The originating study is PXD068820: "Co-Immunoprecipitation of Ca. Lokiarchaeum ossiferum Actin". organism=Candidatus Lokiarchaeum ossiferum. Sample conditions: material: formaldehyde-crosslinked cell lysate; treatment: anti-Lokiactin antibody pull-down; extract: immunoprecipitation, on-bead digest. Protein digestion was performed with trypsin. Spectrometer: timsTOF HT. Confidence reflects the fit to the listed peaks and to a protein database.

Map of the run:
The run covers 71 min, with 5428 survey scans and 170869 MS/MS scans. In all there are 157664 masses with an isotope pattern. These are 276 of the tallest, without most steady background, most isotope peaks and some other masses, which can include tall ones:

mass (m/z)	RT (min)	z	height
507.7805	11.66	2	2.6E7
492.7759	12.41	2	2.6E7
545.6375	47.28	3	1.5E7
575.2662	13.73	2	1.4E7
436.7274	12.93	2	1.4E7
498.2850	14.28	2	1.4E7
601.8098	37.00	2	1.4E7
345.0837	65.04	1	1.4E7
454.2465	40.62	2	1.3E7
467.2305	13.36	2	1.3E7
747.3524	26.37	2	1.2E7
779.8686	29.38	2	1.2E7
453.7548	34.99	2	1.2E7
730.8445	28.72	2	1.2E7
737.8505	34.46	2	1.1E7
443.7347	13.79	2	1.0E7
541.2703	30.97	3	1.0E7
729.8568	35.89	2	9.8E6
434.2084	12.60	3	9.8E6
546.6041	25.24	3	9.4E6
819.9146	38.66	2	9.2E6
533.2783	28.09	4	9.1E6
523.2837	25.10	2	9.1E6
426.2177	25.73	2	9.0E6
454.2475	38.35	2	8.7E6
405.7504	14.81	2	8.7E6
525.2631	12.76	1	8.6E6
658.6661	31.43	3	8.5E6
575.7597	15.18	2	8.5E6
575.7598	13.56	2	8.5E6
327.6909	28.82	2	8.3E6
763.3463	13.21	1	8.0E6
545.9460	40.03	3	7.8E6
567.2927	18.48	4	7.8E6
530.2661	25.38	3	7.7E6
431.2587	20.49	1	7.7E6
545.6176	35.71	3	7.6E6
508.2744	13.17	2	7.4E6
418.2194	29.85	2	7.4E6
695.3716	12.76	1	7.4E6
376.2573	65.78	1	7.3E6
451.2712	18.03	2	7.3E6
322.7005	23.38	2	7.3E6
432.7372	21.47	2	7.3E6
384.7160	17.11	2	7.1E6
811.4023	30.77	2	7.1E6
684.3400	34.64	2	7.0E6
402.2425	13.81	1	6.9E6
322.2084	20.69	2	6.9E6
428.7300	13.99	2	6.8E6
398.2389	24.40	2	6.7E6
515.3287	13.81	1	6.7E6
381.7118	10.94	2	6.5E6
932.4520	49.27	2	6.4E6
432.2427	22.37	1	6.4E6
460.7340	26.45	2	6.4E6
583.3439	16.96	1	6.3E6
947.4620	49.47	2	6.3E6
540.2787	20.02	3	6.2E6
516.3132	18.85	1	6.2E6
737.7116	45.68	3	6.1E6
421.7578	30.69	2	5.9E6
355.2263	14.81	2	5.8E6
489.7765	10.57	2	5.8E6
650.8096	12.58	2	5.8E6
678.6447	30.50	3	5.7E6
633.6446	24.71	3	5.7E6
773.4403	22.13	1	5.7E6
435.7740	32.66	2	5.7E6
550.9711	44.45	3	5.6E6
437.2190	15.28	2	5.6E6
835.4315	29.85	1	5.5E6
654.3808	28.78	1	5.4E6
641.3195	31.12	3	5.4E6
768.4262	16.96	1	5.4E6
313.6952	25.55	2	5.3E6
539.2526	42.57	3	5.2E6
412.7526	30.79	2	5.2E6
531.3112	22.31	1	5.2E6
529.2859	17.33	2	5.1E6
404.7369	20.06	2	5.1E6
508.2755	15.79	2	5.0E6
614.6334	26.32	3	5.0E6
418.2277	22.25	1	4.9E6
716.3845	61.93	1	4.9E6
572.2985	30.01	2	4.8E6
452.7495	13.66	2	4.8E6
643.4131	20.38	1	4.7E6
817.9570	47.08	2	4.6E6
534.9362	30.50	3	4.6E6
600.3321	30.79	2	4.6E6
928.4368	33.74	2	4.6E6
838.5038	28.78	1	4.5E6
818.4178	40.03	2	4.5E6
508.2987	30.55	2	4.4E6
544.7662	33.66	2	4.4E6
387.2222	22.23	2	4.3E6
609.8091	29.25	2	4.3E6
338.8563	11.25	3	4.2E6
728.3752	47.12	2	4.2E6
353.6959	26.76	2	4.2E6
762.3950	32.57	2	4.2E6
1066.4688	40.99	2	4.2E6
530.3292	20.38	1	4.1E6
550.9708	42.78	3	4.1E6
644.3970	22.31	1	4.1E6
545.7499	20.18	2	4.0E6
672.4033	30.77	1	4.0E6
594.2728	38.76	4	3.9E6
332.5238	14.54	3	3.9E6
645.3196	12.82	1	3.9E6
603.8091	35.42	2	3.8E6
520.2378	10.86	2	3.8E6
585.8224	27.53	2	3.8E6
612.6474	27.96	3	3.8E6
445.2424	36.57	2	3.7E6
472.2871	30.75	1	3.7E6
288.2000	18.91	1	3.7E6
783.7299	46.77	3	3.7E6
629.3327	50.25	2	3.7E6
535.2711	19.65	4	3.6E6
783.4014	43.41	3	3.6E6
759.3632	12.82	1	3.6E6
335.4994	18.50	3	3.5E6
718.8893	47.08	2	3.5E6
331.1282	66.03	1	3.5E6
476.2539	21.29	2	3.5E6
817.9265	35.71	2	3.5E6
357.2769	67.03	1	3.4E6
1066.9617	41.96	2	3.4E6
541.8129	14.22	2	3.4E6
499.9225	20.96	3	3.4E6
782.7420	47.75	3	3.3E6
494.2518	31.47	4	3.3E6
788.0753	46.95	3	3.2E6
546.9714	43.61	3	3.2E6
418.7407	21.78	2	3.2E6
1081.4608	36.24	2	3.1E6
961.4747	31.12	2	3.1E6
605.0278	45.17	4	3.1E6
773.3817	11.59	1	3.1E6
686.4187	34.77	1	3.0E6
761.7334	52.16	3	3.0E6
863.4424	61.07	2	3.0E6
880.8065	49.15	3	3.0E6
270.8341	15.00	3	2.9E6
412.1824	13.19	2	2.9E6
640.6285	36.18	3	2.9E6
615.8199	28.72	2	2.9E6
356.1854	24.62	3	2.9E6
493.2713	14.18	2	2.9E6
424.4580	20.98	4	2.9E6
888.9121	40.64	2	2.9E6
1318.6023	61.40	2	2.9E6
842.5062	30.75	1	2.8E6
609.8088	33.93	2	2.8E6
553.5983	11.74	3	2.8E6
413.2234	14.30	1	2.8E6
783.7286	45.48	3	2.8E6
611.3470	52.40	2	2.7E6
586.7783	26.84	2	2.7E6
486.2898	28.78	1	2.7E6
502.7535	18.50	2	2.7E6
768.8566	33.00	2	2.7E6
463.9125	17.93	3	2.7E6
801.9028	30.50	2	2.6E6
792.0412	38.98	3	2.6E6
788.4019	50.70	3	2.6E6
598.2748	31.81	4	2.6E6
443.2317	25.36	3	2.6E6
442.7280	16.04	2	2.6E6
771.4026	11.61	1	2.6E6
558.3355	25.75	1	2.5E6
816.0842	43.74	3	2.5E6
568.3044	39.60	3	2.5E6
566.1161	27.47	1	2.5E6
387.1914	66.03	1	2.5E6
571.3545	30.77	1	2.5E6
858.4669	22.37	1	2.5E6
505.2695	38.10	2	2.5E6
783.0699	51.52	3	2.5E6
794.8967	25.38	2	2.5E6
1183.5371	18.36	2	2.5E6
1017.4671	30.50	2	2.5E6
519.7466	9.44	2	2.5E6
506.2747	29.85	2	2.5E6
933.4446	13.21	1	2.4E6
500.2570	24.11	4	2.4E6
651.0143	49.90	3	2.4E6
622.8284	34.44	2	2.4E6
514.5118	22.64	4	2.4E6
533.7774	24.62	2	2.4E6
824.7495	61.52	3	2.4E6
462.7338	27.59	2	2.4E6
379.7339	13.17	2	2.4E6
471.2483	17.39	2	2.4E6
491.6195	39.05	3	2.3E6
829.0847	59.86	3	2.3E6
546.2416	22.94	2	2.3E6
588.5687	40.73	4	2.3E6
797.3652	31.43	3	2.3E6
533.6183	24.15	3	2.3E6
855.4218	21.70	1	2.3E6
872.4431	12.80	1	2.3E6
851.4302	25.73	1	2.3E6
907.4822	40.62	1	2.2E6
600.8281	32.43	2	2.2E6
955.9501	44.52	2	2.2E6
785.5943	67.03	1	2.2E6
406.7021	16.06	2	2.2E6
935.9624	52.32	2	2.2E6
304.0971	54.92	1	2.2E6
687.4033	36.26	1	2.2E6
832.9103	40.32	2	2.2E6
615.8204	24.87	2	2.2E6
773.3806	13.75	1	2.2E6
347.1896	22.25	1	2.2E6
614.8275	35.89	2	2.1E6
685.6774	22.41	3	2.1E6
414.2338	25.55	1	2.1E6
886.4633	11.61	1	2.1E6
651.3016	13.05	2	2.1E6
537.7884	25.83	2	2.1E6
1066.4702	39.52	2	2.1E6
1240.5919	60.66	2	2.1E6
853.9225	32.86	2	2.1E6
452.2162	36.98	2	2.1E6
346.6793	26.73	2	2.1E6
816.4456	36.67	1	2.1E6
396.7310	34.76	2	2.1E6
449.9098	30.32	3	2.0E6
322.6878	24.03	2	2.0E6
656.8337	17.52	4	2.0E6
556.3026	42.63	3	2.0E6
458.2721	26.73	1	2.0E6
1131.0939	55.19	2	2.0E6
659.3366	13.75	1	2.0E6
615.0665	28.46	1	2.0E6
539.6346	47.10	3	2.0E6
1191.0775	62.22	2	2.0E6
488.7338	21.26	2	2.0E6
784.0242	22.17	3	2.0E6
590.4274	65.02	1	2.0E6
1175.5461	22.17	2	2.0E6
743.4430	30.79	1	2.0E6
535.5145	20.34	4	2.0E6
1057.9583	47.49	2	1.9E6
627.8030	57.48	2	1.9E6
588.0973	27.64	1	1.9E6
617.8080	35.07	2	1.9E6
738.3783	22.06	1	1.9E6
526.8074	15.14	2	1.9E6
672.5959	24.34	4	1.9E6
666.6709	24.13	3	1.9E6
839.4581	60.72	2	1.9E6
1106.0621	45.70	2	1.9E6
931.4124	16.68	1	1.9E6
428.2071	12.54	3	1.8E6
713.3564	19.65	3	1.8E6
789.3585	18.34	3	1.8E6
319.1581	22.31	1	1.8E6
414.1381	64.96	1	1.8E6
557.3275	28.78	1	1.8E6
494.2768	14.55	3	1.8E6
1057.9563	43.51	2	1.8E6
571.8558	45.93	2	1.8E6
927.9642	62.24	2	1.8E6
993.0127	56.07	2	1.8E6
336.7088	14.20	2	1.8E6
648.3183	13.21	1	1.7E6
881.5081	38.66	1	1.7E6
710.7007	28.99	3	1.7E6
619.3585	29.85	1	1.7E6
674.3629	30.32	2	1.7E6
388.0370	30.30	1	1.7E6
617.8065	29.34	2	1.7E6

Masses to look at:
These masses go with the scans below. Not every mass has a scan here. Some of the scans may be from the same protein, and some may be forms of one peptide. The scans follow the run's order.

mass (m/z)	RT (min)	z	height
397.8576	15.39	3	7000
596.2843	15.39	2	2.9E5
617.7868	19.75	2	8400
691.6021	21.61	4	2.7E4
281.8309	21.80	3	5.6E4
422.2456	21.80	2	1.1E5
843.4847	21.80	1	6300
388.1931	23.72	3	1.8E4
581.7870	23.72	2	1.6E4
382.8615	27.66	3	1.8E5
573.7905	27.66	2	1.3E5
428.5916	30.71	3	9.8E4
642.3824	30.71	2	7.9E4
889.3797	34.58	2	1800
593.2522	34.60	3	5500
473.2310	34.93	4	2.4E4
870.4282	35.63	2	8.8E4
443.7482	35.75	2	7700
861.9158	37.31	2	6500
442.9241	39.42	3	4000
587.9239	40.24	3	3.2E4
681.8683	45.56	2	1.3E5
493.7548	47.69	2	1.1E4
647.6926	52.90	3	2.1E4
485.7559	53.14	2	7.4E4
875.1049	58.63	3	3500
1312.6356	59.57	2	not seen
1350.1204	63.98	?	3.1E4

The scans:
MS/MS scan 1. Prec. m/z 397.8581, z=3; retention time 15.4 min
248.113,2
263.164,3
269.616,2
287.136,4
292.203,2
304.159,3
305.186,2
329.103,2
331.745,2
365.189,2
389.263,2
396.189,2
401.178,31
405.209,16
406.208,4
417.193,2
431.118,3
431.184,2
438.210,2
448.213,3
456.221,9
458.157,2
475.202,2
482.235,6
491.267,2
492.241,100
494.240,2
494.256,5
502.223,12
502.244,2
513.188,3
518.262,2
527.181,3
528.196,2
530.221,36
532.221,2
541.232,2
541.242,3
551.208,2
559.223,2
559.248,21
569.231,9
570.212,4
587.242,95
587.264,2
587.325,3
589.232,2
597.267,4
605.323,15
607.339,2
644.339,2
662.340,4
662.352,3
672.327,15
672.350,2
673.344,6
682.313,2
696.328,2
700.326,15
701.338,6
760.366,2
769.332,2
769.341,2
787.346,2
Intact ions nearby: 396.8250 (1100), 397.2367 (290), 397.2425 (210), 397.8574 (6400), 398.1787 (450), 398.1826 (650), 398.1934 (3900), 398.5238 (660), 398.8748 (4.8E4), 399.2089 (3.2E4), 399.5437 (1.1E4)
Possible identities:
1. REDEGLSTER (prob. 99%)
From: Crotonobetainyl-CoA reductase (NEF87_003131, A0ABY6HW85)
Fragment assignments: y2 (304.159); y3 (405.209); y4 (492.241); y5 (605.323); y6 (662.352); b3 (401.178); b4 (530.221); b5 (587.242); b6 (700.326); y2-NH3 (287.136); y6-H2O (644.339); b4-NH3 (513.188); b5-H2O (569.231); b5-NH3 (570.212); b6-H2O (682.313); b7-H2O (769.341); a4 (502.223); a5 (559.248); a6 (672.327)

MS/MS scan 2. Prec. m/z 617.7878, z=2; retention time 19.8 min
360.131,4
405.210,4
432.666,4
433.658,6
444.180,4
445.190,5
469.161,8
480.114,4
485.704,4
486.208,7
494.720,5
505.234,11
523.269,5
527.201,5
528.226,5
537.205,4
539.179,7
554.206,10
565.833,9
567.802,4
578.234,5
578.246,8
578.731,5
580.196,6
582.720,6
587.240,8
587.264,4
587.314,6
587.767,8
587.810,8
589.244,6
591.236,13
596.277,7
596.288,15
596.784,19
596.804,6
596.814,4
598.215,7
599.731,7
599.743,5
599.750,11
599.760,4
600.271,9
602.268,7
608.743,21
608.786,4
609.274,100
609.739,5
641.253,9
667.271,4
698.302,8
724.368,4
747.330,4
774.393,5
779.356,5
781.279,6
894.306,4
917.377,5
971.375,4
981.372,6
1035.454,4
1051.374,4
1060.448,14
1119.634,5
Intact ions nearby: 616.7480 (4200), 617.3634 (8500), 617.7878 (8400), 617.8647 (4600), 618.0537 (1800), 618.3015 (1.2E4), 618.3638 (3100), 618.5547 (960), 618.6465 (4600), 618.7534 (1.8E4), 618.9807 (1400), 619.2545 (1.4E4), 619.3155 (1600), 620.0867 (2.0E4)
Possible identities: unknown

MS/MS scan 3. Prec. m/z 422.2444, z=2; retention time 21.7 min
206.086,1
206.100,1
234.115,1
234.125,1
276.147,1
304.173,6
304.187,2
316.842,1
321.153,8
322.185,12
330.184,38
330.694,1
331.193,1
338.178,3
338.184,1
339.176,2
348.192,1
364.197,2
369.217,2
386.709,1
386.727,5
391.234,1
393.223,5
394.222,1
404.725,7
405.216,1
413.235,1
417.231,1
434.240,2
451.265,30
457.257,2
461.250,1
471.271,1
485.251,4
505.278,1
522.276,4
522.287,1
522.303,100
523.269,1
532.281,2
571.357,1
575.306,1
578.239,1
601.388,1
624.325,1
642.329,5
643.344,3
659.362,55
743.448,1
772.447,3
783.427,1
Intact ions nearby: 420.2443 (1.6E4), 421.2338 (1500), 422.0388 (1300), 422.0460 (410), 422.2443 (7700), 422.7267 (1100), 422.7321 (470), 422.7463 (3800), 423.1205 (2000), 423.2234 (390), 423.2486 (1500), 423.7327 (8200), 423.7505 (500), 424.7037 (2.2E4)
Possible identities:
1. ALHAIYR (prob. 99%)
From: Crotonobetainyl-CoA reductase (NEF87_003131, A0ABY6HW85)
Fragment assignments: y2 (338.184); y3 (451.265); y4 (522.303); y5 (659.362); y5^2+ (330.184); y6 (772.447); y6^2+ (386.727); b3 (322.185); b4 (393.223); y2-NH3 (321.153); y3-NH3 (434.240); y4-NH3 (505.278); y5-NH3 (642.329); b3-H2O (304.173); prec-H2O^2+ (413.235); internal-AIY (348.192); internal-HAIY (485.251)

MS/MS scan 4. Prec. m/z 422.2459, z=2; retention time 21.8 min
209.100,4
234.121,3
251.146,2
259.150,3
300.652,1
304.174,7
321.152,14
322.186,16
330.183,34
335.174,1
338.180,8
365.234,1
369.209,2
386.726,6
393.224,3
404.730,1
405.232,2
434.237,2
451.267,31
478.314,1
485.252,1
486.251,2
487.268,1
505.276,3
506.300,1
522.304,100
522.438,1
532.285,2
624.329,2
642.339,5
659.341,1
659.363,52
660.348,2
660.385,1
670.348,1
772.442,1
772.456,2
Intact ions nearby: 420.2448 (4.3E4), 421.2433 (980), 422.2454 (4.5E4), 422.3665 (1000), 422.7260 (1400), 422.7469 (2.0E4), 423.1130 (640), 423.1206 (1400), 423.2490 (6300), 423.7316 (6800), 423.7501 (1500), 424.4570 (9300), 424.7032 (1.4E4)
The same precursor as scan 3 and at about the same time. Shared peaks include that scan's b4, y2, y3, y4, y5, y5^2+, y6 and y6^2+.
Possible identities:
1. ALHAIYR (prob. 99%)
From: Crotonobetainyl-CoA reductase (NEF87_003131, A0ABY6HW85)
Fragment assignments: y2 (338.180); y3 (451.267); y4 (522.304); y5 (659.363); y5^2+ (330.183); y6 (772.442); y6^2+ (386.726); b3 (322.186); b4 (393.224); b5 (506.300); y2-NH3 (321.152); y3-NH3 (434.237); y4-NH3 (505.276); y5-NH3 (642.339); b3-H2O (304.174); a5 (478.314); internal-HAIY (485.252)

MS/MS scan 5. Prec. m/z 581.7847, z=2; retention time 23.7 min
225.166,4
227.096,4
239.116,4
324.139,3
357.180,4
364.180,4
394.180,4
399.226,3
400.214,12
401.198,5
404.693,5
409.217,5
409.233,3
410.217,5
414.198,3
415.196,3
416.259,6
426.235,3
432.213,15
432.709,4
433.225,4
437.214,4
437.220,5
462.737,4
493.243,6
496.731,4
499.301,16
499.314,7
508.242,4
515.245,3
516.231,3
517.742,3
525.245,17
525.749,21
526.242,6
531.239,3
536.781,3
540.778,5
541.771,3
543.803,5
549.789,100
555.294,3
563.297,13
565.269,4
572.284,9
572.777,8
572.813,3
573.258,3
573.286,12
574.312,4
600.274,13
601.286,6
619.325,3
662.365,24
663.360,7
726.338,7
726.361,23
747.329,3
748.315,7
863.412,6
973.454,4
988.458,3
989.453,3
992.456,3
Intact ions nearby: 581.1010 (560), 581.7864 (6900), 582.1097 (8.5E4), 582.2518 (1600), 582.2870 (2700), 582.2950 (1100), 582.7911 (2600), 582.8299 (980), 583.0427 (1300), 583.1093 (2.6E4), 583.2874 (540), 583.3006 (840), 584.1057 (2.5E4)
Possible identities:
1. LGEHYM(+15.99)LQR (prob. 99%)
From: Crotonobetainyl-CoA reductase (NEF87_003131, A0ABY6HW85)
Fragment assignments: y3 (416.259); y4 (563.297); y5 (726.361); y6 (863.412); y6^2+ (432.213); y7 (992.456); y7^2+ (496.731); y8^2+ (525.245); b4 (437.214); b5 (600.274); b8 (988.458); y4-CH4SO (499.301); y5-CH4SO (662.365); y6-CH4SO^2+ (400.214); y8-CH4SO^2+ (493.243); y8-H2O^2+ (516.231); a4 (409.217); a5 (572.284); prec-CH4SO^2+ (549.789); prec-H2O^2+ (572.777); y8^2+ iso1 (525.749); b8 iso1 (989.453)

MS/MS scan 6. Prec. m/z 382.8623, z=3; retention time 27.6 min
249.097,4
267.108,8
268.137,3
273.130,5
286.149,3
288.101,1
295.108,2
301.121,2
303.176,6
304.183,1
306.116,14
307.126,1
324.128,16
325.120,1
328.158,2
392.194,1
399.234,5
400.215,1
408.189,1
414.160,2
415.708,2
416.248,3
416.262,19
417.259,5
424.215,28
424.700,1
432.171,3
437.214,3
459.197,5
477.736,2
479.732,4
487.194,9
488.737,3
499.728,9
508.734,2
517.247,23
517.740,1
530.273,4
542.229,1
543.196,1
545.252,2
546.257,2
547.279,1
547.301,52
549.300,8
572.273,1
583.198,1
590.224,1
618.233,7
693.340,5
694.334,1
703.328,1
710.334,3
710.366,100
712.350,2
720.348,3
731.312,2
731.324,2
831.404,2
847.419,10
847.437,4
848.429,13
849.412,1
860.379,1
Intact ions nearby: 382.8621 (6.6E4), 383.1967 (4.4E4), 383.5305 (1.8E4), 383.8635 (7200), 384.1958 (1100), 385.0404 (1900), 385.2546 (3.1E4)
Relative to scan 5, this peptide measures about 15.99 Da lighter. Recurring here: that scan's b4 and y3. Moved by the same mass, divided by the ion's charge: that scan's y4 to 547.301, y5 to 710.366, y6 to 847.419, y6^2+ to 424.215, y7^2+ to 488.737.
Possible identities:
1. LGEHYMLQR (prob. 99%)
From: Crotonobetainyl-CoA reductase (NEF87_003131, A0ABY6HW85)
Fragment assignments: y2 (303.176); y3 (416.262); y4 (547.301); y5 (710.366); y6 (847.419); y6^2+ (424.215); y7^2+ (488.737); y8^2+ (517.247); b4 (437.214); b6 (731.312); y2-NH3 (286.149); y3-NH3 (399.234); y4-NH3 (530.273); y5-NH3 (693.340); y7-H2O^2+ (479.732); y8-NH3^2+ (508.734); internal-EH-H2O (249.097); internal-EH (267.108); internal-YM (295.108); internal-GEH (324.128); internal-HYM (432.171); internal-GEHY (487.194); internal-HYML (545.252)

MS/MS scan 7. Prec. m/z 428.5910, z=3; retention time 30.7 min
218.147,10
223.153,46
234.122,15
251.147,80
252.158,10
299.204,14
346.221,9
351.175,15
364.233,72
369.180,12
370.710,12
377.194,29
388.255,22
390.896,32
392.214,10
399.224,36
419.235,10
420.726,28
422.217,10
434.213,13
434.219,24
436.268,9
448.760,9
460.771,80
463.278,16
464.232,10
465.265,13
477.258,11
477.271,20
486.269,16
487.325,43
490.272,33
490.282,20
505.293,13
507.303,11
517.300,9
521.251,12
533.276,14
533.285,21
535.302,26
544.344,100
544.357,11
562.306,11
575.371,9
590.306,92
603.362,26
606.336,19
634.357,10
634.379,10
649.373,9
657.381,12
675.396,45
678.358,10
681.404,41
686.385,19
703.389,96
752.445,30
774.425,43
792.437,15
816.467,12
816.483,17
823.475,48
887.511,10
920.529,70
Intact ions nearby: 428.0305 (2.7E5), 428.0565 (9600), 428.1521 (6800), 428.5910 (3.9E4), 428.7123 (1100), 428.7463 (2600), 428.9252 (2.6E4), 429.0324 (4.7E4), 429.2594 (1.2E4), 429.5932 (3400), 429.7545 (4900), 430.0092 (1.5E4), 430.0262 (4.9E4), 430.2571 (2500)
Possible identities:
1. LHIPAAHGVGIAK (prob. 99%)
From: Crotonobetainyl-CoA reductase (NEF87_003131, A0ABY6HW85)
Fragment assignments: y2 (218.147); y4 (388.255); y5 (487.325); y6 (544.344); y7 (681.404); y8 (752.445); y9 (823.475); y10 (920.529); y10^2+ (460.771); y12^3+ (390.896); b2 (251.147); b3 (364.233); b6 (603.362); b7^2+ (370.710); b8^2+ (399.224); b9^2+ (448.760); b10^2+ (477.271); b3-H2O (346.221); a2 (223.153); internal-HGVG (351.175); internal-PAAH (377.194); internal-PAAHG (434.213); internal-PAAHGV (533.285)

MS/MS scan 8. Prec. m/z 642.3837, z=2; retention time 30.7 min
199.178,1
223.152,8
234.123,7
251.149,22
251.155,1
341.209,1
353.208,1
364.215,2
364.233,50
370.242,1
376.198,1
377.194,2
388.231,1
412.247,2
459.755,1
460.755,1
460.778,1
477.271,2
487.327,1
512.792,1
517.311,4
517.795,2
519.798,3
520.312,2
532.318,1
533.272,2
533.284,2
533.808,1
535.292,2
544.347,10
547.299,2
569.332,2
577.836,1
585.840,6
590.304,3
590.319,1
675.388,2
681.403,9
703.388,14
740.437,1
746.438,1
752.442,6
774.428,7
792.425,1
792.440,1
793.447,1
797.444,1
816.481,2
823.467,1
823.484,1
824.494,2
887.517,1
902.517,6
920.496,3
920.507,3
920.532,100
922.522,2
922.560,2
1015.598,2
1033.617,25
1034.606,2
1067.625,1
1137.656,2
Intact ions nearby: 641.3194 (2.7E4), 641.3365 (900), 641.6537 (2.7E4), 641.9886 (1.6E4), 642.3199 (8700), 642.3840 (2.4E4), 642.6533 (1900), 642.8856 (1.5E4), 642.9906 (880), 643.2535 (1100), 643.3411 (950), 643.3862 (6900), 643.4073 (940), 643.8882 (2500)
The same neutral mass as scan 7, in a different charge state and at about the same time. Shared peaks include that scan's b10^2+, y5, y6, y7, y8, y9, y10 and y10^2+.
Possible identities:
1. LHIPAAHGVGIAK (prob. 99%)
From: Crotonobetainyl-CoA reductase (NEF87_003131, A0ABY6HW85)
Fragment assignments: y5 (487.327); y6 (544.347); y7 (681.403); y7^2+ (341.209); y8 (752.442); y9 (823.484); y9^2+ (412.247); y10 (920.532); y10^2+ (460.778); y11 (1033.617); y11^2+ (517.311); y12^2+ (585.840); b2 (251.149); b3 (364.233); b5 (532.318); b8 (797.444); b10^2+ (477.271); b11^2+ (533.808); b12 (1137.656); b12^2+ (569.332); a2 (223.152); internal-PAAH (377.194); internal-PAAHGV (533.284)

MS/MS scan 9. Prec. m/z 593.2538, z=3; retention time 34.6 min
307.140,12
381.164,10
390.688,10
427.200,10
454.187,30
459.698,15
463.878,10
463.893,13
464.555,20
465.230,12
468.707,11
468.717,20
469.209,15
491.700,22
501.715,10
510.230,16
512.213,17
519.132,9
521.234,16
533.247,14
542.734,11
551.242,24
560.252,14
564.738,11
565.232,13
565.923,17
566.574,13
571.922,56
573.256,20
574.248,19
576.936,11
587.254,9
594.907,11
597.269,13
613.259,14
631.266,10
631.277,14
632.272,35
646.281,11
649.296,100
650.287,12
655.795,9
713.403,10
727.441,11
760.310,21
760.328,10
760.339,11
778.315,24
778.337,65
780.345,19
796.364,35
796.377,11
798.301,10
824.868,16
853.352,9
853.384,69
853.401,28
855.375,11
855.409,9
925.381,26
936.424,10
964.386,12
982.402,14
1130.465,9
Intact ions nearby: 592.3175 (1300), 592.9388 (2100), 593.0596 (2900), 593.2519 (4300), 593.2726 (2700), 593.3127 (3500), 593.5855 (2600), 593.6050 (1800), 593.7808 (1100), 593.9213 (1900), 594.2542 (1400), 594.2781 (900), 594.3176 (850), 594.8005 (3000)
Possible identities:
1. EERDTFM(+15.99)GFQDVC(+57.02)K (prob. 99%)
From: Crotonobetainyl-CoA reductase (NEF87_003131, A0ABY6HW85)
Fragment assignments: y2 (307.140); y4 (521.234); y5 (649.296); y6 (796.364); y7 (853.384); y7^2+ (427.200); y9^2+ (574.248); y12^2+ (760.339); y13^2+ (824.868); b5 (631.266); b6 (778.337); b7 (925.381); b8 (982.402); b8^2+ (491.700); b9^2+ (565.232); y5-H2O (631.277); y5-NH3 (632.272); y8-CH4SO (936.424); y9-NH3 (1130.465); b4-H2O (512.213); b5-H2O (613.259); b6-H2O (760.328); b6-NH3^2+ (381.164); b7-H2O^2+ (454.187); b8-H2O (964.386); prec-CH4SO^3+ (571.922); prec-H2O^3+ (587.254)

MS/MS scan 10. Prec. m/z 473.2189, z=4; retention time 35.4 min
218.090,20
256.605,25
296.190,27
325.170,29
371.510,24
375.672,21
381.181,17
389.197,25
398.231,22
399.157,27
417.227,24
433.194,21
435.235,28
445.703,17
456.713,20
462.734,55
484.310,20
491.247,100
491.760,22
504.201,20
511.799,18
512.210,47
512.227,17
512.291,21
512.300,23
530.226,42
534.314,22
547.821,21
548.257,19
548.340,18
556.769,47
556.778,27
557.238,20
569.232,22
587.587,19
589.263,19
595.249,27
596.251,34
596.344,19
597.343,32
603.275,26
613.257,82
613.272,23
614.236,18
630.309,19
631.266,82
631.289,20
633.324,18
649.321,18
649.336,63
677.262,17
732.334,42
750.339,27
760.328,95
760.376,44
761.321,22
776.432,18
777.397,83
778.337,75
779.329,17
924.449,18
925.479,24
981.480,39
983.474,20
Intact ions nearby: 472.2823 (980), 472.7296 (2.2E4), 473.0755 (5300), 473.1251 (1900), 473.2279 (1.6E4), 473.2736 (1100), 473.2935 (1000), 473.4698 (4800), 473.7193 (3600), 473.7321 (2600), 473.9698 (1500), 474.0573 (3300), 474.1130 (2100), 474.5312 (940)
Against scan 9, this peptide measures about 112.11 Da heavier. The peaks in common include scan 9's b5 and b6. Moved by the same mass, divided by the ion's charge: scan 9's y9^2+ to 630.309 (y10^2+ here).
Possible identities:
1. EERDTFMGFQDVC(+57.02)KK (prob. 99%)
From: Crotonobetainyl-CoA reductase (NEF87_003131, A0ABY6HW85)
Fragment assignments: y3 (435.235); y4 (534.314); y5 (649.336); y5^2+ (325.170); y6 (777.397); y6^2+ (389.197); y7 (924.449); y7^2+ (462.734); y8 (981.480); y8^2+ (491.247); y9^2+ (556.769); y9^3+ (371.510); y10^2+ (630.309); b4 (530.226); b5 (631.266); b6 (778.337); b9^2+ (557.238); y3-H2O (417.227); y6-NH3 (760.376); y9-NH3^2+ (548.257); b4-H2O (512.210); b4-H2O^2+ (256.605); b5-H2O (613.257); b5-NH3 (614.236); b6-H2O (760.328); b6-NH3 (761.321); a5 (603.275); a6 (750.339)

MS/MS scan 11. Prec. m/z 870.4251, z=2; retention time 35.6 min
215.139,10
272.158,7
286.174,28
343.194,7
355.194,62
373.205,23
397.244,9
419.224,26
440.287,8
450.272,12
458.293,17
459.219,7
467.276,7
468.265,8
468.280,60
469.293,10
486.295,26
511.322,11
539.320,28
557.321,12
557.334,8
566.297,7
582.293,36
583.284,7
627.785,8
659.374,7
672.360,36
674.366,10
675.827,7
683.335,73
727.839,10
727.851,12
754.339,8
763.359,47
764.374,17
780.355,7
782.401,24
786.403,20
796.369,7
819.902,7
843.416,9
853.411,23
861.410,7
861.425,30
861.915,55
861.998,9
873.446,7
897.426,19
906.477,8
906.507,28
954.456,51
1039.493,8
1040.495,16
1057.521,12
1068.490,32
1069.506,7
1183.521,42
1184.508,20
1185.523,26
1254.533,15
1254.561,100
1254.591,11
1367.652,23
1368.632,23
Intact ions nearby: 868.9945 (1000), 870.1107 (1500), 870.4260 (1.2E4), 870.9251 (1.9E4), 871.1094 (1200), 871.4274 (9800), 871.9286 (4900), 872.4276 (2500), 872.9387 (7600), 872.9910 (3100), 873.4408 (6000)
Possible identities:
1. TLASIADNGDVTYNGTK (prob. 99%)
From: Crotonobetainyl-CoA reductase (NEF87_003131, A0ABY6HW85)
Fragment assignments: y4 (419.224); y5 (582.293); y6 (683.335); y7 (782.401); y8 (897.426); y9 (954.456); y10 (1068.490); y11 (1183.521); y12 (1254.561); y12^2+ (627.785); y13 (1367.652); y14^2+ (727.839); y15^2+ (763.359); y16^2+ (819.902); b2 (215.139); b3 (286.174); b4 (373.205); b5 (486.295); b6 (557.334); b7 (672.360); b8 (786.403); b9 (843.416); b11 (1057.521); b4-H2O (355.194); b5-H2O (468.280); b6-H2O (539.320); b11-H2O (1039.493); b11-NH3 (1040.495); prec-H2O^2+ (861.425); prec-NH3^2+ (861.915); internal-LAS (272.158)

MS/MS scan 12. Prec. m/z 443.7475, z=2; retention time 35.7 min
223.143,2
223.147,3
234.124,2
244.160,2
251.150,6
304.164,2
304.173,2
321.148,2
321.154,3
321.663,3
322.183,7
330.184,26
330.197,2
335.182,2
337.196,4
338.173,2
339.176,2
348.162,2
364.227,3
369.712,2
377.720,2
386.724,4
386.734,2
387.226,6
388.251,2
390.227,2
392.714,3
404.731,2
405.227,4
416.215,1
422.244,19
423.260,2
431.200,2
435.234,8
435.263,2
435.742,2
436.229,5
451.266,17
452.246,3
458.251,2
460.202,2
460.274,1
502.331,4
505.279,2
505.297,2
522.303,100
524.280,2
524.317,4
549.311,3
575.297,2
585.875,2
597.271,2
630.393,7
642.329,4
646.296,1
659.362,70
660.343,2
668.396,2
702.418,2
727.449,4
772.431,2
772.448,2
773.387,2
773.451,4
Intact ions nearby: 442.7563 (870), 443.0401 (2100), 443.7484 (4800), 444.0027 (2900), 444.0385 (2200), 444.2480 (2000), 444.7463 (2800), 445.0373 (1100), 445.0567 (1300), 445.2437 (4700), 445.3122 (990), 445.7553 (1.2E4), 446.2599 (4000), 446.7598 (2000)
Relative to scan 4, the neutral mass is about 43.00 Da heavier. Recurring here: that scan's y3, y4, y5, y5^2+, y6 and y6^2+. Shifted by that mass: that scan's b4 to 436.229, b5 to 549.311.
Possible identities:
1. (+43.01)-ALHAIYR (prob. 85%)
From: Crotonobetainyl-CoA reductase (NEF87_003131, A0ABY6HW85)
Fragment assignments: y3 (451.266); y4 (522.303); y5 (659.362); y5^2+ (330.184); y6 (772.448); y6^2+ (386.724); b4 (436.229); b5 (549.311); y2-NH3 (321.154); y4-NH3 (505.279); y5-NH3 (642.329); a3 (337.196); prec-NH3^2+ (435.234); internal-LH (251.150)

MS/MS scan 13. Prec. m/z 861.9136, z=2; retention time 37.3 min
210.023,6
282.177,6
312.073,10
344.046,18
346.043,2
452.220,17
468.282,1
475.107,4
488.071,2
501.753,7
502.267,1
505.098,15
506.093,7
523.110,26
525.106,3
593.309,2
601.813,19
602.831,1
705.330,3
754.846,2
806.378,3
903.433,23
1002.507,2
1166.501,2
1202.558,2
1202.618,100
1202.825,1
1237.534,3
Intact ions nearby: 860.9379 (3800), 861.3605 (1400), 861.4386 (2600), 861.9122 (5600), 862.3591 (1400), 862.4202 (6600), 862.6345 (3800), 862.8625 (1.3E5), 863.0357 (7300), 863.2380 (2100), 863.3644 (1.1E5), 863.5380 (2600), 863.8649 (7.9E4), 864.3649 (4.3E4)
Possible identities:
1. TLASIADN(-17.03)GDVTYNGTK (prob. 15%)
2. TLASIADNGDVTYN(-17.03)GTK (prob. 15%)
Too few site-determining ions to place the modification firmly.
From: Crotonobetainyl-CoA reductase (NEF87_003131, A0ABY6HW85), if the peptide is right
Fragment assignments (top candidate): y11 (1166.501); y12 (1237.534); y15^2+ (754.846); b5-H2O (468.282)

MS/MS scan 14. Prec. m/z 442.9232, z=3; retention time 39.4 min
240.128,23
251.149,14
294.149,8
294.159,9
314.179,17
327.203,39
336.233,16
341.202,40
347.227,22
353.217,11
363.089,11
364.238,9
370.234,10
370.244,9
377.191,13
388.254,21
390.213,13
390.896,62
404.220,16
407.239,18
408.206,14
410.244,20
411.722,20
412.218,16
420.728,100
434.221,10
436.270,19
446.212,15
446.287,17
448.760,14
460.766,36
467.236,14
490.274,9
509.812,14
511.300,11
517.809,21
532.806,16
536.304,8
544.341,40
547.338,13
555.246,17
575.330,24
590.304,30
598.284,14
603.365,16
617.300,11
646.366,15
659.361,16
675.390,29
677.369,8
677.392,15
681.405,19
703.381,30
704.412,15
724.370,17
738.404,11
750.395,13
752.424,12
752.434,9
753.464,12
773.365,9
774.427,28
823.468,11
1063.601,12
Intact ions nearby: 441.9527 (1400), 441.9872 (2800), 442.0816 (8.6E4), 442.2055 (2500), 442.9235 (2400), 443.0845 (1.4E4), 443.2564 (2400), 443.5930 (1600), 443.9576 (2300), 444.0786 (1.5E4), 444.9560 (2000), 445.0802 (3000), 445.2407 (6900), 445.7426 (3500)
Against scan 8, the neutral mass is about 42.99 Da heavier. The peaks in common include that scan's y6, y7, y7^2+, y8, y9 and y10^2+. Moved by the same mass: that scan's b3 to 407.239.
Possible identities:
1. (+43.01)-LHIPAAHGVGIAK (prob. 70%)
From: Crotonobetainyl-CoA reductase (NEF87_003131, A0ABY6HW85), if the peptide is right
Fragment assignments: y4 (388.254); y6 (544.341); y7 (681.405); y7^2+ (341.202); y8 (752.434); y9 (823.468); y10^2+ (460.766); y12^3+ (390.896); b2 (294.159); b3 (407.239); b5 (575.330); b6 (646.366); b8^2+ (420.728); y4-H2O (370.244); b8-H2O^2+ (411.722); internal-GVGI (327.203); internal-IPAA (353.217); internal-PAAH (377.191)

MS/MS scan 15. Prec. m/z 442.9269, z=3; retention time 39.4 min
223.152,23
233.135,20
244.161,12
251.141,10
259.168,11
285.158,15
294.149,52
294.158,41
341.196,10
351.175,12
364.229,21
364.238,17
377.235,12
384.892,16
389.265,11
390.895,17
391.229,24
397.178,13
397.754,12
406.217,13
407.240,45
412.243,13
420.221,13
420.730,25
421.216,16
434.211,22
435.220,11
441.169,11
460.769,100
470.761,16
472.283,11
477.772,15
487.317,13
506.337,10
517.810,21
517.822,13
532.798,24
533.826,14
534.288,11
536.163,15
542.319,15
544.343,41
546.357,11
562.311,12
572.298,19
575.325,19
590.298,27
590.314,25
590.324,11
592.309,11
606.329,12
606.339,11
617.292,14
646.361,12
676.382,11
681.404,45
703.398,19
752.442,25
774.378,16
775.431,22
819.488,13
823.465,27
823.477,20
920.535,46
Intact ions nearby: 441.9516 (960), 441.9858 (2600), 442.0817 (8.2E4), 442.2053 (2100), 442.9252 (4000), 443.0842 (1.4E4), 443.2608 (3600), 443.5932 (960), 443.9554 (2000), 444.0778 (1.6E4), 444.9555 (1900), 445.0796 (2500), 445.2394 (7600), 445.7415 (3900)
Against scan 8, the neutral mass is about 43.01 Da heavier. The peaks in common include scan 8's y5, y6, y7, y8, y9, y9^2+, y10 and y10^2+. Moved by the same mass: that scan's b2 to 294.158, b3 to 407.240, b5 to 575.325.
Possible identities:
1. (+43.01)-LHIPAAHGVGIAK (prob. 90%)
From: Crotonobetainyl-CoA reductase (NEF87_003131, A0ABY6HW85)
Fragment assignments: y5 (487.317); y5^2+ (244.161); y6 (544.343); y7 (681.404); y8 (752.442); y9 (823.477); y9^2+ (412.243); y10 (920.535); y10^2+ (460.769); y12^3+ (390.895); b2 (294.158); b3 (407.240); b5 (575.325); b6 (646.361); b8^2+ (420.730); internal-HGVG (351.175); internal-PAAHG (434.211); y12^3+ iso1 (391.229)

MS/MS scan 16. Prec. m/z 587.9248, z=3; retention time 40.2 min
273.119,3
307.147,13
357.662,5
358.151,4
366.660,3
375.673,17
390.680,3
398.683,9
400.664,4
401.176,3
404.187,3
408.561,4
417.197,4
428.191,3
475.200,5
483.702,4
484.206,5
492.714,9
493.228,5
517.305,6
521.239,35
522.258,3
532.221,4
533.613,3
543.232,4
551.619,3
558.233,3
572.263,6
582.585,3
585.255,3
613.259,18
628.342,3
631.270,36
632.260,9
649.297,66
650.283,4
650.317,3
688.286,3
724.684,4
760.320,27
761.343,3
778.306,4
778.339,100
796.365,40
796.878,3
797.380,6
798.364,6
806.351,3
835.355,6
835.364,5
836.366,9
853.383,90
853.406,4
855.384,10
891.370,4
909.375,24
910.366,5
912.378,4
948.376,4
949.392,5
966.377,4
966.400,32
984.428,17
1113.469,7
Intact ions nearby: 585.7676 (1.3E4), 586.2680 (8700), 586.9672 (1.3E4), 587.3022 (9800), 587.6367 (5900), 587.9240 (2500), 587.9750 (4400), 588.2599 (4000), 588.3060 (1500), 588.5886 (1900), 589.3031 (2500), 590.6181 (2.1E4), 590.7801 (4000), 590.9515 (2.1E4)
Against scan 9, this peptide measures about 15.99 Da lighter. Shared peaks include that scan's b5, b6, y2, y4, y5, y6 and y7. Shifted by that mass, divided by the ion's charge: that scan's b7 to 909.375, b8 to 966.400, b8^2+ to 483.702.
Possible identities:
1. EERDTFMGFQDVC(+57.02)K (prob. 99%)
From: Crotonobetainyl-CoA reductase (NEF87_003131, A0ABY6HW85)
Fragment assignments: y2 (307.147); y4 (521.239); y5 (649.297); y6 (796.365); y6^2+ (398.683); y7 (853.383); y8 (984.428); y8^2+ (492.714); b5 (631.270); b6 (778.339); b7 (909.375); b8 (966.400); b8^2+ (483.702); b9 (1113.469); y7-NH3 (836.366); y8-NH3^2+ (484.206); b5-H2O (613.259); b6-H2O (760.320); b7-H2O (891.370); b8-H2O (948.376); internal-ERD (401.176)

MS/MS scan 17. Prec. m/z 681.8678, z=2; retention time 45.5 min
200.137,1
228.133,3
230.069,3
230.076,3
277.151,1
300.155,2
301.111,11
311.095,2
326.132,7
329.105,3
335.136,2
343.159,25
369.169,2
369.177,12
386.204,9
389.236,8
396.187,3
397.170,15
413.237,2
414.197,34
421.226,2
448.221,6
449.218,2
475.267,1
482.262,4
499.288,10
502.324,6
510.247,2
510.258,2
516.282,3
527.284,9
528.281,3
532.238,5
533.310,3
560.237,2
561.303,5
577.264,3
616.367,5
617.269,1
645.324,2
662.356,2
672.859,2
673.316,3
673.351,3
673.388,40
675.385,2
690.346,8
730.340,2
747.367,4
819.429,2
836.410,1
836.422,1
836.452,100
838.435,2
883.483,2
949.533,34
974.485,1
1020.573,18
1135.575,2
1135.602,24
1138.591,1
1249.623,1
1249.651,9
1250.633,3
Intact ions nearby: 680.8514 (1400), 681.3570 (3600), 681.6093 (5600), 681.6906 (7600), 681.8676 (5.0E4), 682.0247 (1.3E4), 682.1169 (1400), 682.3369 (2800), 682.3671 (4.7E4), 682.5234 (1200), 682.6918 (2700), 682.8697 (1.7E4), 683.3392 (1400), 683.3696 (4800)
Possible identities:
1. LNDAIYGNLLEK (prob. 99%)
From: Crotonobetainyl-CoA reductase (NEF87_003131, A0ABY6HW85)
Fragment assignments: y3 (389.236); y4 (502.324); y5 (616.367); y6 (673.388); y7 (836.452); y8 (949.533); y8^2+ (475.267); y9 (1020.573); y10 (1135.602); y11 (1249.651); b2 (228.133); b3 (343.159); b4 (414.197); b5 (527.284); b6 (690.346); b7 (747.367); b9 (974.485); y7-NH3 (819.429); b3-NH3 (326.132); b4-H2O (396.187); b4-NH3 (397.170); b5-NH3 (510.258); b6-NH3 (673.316); b7-NH3 (730.340); a2 (200.137); a4 (386.204); a5 (499.288); a6 (662.356); prec-H2O^2+ (672.859); prec-NH3^2+ (673.351); internal-ND (230.076); internal-DAI (300.155); internal-YGN (335.136); internal-IYGN (448.221)

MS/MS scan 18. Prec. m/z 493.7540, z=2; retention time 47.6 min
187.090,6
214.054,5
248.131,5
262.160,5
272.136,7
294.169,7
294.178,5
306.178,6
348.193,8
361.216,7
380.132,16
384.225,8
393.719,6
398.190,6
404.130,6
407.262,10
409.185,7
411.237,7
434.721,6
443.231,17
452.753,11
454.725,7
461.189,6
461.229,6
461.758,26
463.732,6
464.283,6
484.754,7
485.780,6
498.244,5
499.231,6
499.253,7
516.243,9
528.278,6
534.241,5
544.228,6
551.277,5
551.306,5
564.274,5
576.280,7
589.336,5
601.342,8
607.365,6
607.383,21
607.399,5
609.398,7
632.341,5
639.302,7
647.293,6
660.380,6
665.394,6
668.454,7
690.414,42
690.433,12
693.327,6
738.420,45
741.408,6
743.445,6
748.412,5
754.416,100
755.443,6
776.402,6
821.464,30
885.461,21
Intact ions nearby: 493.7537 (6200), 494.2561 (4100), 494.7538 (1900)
Possible identities:
1. TMM(+15.99)LSLFK (prob. 75%)
2. TM(+15.99)MLSLFK (prob. 20%)
Too few site-determining ions to place the modification firmly.
From: Crotonobetainyl-CoA reductase (NEF87_003131, A0ABY6HW85)
Fragment assignments (top candidate): y2 (294.178); y3 (407.262); y5 (607.383); y6 (754.416); y7 (885.461); y7^2+ (443.231); b3 (380.132); b6 (693.327); y6-CH4SO (690.414); y7-NH3^2+ (434.721); b5-CH4SO (516.243); b7-CH4SO (776.402); prec-CH4SO^2+ (461.758); prec-H2O^2+ (484.754); internal-SLF (348.193)

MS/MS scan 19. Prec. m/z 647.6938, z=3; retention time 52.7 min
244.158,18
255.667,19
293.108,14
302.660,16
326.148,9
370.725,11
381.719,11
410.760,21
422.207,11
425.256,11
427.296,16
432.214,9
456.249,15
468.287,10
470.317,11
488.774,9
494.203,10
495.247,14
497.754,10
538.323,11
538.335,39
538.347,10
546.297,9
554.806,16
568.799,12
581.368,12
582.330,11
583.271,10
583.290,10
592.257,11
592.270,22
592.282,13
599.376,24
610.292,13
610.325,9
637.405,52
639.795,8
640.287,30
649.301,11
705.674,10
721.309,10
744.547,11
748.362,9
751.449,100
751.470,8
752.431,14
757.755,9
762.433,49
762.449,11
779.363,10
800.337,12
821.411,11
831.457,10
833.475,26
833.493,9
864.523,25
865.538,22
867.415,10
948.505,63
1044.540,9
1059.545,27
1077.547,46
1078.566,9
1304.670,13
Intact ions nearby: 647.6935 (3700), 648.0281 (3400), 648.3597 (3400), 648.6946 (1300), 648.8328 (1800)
Possible identities:
1. KLAPQVNIEDAYEILPK (prob. 99%)
From: Crotonobetainyl-CoA reductase (NEF87_003131, A0ABY6HW85)
Fragment assignments: y5 (599.376); y6 (762.433); y6^2+ (381.719); y7 (833.475); y8 (948.505); y9 (1077.547); y11 (1304.670); b5 (538.335); b6 (637.405); b7 (751.449); b8 (864.523); b10^2+ (554.806); y5-H2O (581.368); y9-H2O (1059.545); b9-NH3^2+ (488.774); b10-NH3^2+ (546.297); internal-VNIE (456.249)

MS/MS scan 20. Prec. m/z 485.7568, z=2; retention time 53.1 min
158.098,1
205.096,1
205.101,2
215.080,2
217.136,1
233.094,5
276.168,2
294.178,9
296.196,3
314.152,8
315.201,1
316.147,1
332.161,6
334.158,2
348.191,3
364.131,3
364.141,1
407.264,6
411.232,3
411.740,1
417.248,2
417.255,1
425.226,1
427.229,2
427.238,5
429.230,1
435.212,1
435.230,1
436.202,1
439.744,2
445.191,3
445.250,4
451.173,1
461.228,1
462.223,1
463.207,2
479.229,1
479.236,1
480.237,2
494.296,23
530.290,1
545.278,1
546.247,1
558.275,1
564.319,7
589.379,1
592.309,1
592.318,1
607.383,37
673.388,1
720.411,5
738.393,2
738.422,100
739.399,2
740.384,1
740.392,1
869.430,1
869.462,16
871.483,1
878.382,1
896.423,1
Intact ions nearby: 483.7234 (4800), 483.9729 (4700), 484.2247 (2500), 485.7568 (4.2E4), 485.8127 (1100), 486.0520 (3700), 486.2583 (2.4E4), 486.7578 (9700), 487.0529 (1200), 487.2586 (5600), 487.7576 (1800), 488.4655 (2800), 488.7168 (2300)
Possible identities:
1. TMMLSLFK (prob. 99%)
From: Crotonobetainyl-CoA reductase (NEF87_003131, A0ABY6HW85)
Fragment assignments: y2 (294.178); y3 (407.264); y4 (494.296); y5 (607.383); y6 (738.422); y7 (869.462); y7^2+ (435.230); b2 (233.094); b3 (364.131); y2-H2O (276.168); y5-H2O (589.379); y6-H2O (720.411); b5-H2O (546.247); a2 (205.101); internal-MLS-H2O (314.152); internal-MLS (332.161); internal-SLF (348.191); internal-MLSL (445.250)

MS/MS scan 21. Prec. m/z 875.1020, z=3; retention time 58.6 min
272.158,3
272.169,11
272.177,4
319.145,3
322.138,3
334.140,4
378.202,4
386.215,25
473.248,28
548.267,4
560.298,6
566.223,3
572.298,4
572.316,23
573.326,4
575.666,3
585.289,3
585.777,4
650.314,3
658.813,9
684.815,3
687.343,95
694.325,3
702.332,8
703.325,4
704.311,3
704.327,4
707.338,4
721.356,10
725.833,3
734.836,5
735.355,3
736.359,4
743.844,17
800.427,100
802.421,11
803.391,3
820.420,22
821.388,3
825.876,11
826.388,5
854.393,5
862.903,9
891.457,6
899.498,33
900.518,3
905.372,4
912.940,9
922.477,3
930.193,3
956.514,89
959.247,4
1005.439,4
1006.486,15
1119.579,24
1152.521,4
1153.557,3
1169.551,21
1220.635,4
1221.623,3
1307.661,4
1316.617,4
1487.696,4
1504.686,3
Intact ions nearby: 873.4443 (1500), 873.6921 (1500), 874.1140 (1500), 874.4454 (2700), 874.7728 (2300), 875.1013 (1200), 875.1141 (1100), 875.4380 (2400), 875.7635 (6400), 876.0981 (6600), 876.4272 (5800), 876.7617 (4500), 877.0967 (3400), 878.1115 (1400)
Possible identities:
1. IYTTNGAVADYFSTYGVLDVSNPR (prob. 99%)
From: Crotonobetainyl-CoA reductase (NEF87_003131, A0ABY6HW85)
Fragment assignments: y2 (272.169); y3 (386.215); y4 (473.248); y5 (572.316); y6 (687.343); y7 (800.427); y8 (899.498); y9 (956.514); y10 (1119.579); y10^2+ (560.298); y11 (1220.635); y12 (1307.661); b3 (378.202); b6 (650.314); b7 (721.356); b8 (820.420); b9 (891.457); b10 (1006.486); b11 (1169.551); b12 (1316.617); b14 (1504.686); b7-NH3 (704.327); b8-NH3 (803.391); b11-NH3 (1152.521); internal-TYG (322.138)

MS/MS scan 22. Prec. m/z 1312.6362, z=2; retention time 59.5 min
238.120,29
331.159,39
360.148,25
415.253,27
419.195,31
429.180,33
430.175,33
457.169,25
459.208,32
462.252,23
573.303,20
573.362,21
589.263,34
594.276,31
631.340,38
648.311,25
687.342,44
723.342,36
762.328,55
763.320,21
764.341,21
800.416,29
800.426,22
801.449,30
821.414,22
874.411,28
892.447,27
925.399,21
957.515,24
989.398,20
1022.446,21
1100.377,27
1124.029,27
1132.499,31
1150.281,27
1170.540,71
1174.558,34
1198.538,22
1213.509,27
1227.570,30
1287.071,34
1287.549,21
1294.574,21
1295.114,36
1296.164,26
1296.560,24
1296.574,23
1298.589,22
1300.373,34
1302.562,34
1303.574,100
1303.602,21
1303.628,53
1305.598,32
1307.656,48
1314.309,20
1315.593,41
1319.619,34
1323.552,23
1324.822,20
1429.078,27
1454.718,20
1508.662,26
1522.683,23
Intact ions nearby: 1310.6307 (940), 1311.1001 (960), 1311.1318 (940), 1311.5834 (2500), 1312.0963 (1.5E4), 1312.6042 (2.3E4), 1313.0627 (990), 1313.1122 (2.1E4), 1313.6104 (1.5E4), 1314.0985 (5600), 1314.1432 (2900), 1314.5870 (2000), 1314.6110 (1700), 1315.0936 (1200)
Compared with scan 21, the neutral mass is about 0.97 Da heavier. The peaks in common include that scan's y6, y7 and y12. Shifted by that mass: scan 21's b9 to 892.447, b11 to 1170.540.
Possible identities:
1. IYTTN(+0.98)GAVADYFSTYGVLDVSNPR (prob. 55%)
From: Crotonobetainyl-CoA reductase (NEF87_003131, A0ABY6HW85), if the peptide is right
Fragment assignments: y6 (687.342); y7 (800.426); y12 (1307.656); y13 (1454.718); y21^2+ (1124.029); y22^2+ (1174.558); b5 (594.276); b8 (821.414); b9 (892.447); b11 (1170.540); prec-H2O^2+ (1303.628)

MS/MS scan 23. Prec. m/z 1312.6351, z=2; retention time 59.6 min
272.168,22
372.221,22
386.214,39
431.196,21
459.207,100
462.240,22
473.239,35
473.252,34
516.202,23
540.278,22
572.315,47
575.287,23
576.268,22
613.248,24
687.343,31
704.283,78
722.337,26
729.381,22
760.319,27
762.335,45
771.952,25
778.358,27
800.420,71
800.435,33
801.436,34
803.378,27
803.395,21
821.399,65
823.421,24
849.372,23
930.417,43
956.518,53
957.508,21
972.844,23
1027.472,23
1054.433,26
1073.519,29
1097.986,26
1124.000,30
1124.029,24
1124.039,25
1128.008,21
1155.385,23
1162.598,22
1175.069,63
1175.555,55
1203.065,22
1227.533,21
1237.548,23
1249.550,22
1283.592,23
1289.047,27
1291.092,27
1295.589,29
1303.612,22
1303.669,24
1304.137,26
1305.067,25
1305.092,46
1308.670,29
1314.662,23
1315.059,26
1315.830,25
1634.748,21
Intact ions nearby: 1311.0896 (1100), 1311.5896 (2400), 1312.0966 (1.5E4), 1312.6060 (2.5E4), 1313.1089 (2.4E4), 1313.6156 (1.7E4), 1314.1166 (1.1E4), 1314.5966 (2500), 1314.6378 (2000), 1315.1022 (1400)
Against scan 21, the neutral mass is about 0.97 Da heavier. The peaks in common include that scan's y2, y3, y4, y5, y6, y7 and y9. Shifted by that mass: that scan's b7 to 722.337, b8 to 821.399.
Possible identities:
1. IYTTN(+0.98)GAVADYFSTYGVLDVSNPR (prob. 80%)
From: Crotonobetainyl-CoA reductase (NEF87_003131, A0ABY6HW85), if the peptide is right
Fragment assignments: y2 (272.168); y3 (386.214); y4 (473.252); y5 (572.315); y6 (687.343); y7 (800.420); y9 (956.518); y20^2+ (1073.519); y21^2+ (1124.029); b7 (722.337); b8 (821.399); b5-H2O (576.268); b8-H2O (803.395); prec-H2O^2+ (1303.612); prec-NH3^2+ (1304.137)

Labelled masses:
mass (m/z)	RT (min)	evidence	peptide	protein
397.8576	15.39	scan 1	REDEGLSTER	Crotonobetainyl-CoA reductase (A0ABY6HW85)
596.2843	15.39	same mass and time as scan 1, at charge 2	REDEGLSTER	Crotonobetainyl-CoA reductase (A0ABY6HW85)
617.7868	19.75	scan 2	unknown	-
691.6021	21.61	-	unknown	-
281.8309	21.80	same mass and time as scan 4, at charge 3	ALHAIYR	Crotonobetainyl-CoA reductase (A0ABY6HW85)
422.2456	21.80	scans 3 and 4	ALHAIYR	Crotonobetainyl-CoA reductase (A0ABY6HW85)
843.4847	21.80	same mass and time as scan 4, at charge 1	ALHAIYR	Crotonobetainyl-CoA reductase (A0ABY6HW85)
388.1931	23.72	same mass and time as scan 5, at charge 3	LGEHYM(+15.99)LQR	Crotonobetainyl-CoA reductase (A0ABY6HW85)
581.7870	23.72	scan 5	LGEHYM(+15.99)LQR	Crotonobetainyl-CoA reductase (A0ABY6HW85)
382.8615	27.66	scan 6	LGEHYMLQR	Crotonobetainyl-CoA reductase (A0ABY6HW85)
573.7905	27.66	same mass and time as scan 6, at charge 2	LGEHYMLQR	Crotonobetainyl-CoA reductase (A0ABY6HW85)
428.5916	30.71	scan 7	LHIPAAHGVGIAK	Crotonobetainyl-CoA reductase (A0ABY6HW85)
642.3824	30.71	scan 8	LHIPAAHGVGIAK	Crotonobetainyl-CoA reductase (A0ABY6HW85)
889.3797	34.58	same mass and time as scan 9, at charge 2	EERDTFM(+15.99)GFQDVC(+57.02)K	Crotonobetainyl-CoA reductase (A0ABY6HW85)
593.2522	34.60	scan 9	EERDTFM(+15.99)GFQDVC(+57.02)K	Crotonobetainyl-CoA reductase (A0ABY6HW85)
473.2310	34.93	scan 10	EERDTFMGFQDVC(+57.02)KK	Crotonobetainyl-CoA reductase (A0ABY6HW85)
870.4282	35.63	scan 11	TLASIADNGDVTYNGTK	Crotonobetainyl-CoA reductase (A0ABY6HW85)
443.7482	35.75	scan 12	(+43.01)-ALHAIYR	Crotonobetainyl-CoA reductase (A0ABY6HW85)
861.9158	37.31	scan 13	TLASIADN(-17.03)GDVTYNGTK (only a guess)	Crotonobetainyl-CoA reductase (A0ABY6HW85), if the peptide is right
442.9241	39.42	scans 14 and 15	(+43.01)-LHIPAAHGVGIAK	Crotonobetainyl-CoA reductase (A0ABY6HW85)
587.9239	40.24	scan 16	EERDTFMGFQDVC(+57.02)K	Crotonobetainyl-CoA reductase (A0ABY6HW85)
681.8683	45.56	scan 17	LNDAIYGNLLEK	Crotonobetainyl-CoA reductase (A0ABY6HW85)
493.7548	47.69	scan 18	TMM(+15.99)LSLFK (site uncertain)	Crotonobetainyl-CoA reductase (A0ABY6HW85)
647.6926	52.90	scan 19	KLAPQVNIEDAYEILPK	Crotonobetainyl-CoA reductase (A0ABY6HW85)
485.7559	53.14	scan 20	TMMLSLFK	Crotonobetainyl-CoA reductase (A0ABY6HW85)
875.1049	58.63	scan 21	IYTTNGAVADYFSTYGVLDVSNPR	Crotonobetainyl-CoA reductase (A0ABY6HW85)
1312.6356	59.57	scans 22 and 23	IYTTN(+0.98)GAVADYFSTYGVLDVSNPR (uncertain)	Crotonobetainyl-CoA reductase (A0ABY6HW85), if the peptide is right
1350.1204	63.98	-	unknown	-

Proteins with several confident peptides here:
- Scans 1, 3, 4, 5, 6, 7, 8, 9, 10, 11, 12, 15, 16, 17, 18, 19, 20 and 21: 11 peptides of Crotonobetainyl-CoA reductase (NEF87_003131, A0ABY6HW85). These scans cover residues 6-17, 43-82, 138-144, 167-207 and 209-239 of its 521 residues. Scans 13, 14, 22 and 23 may belong here too.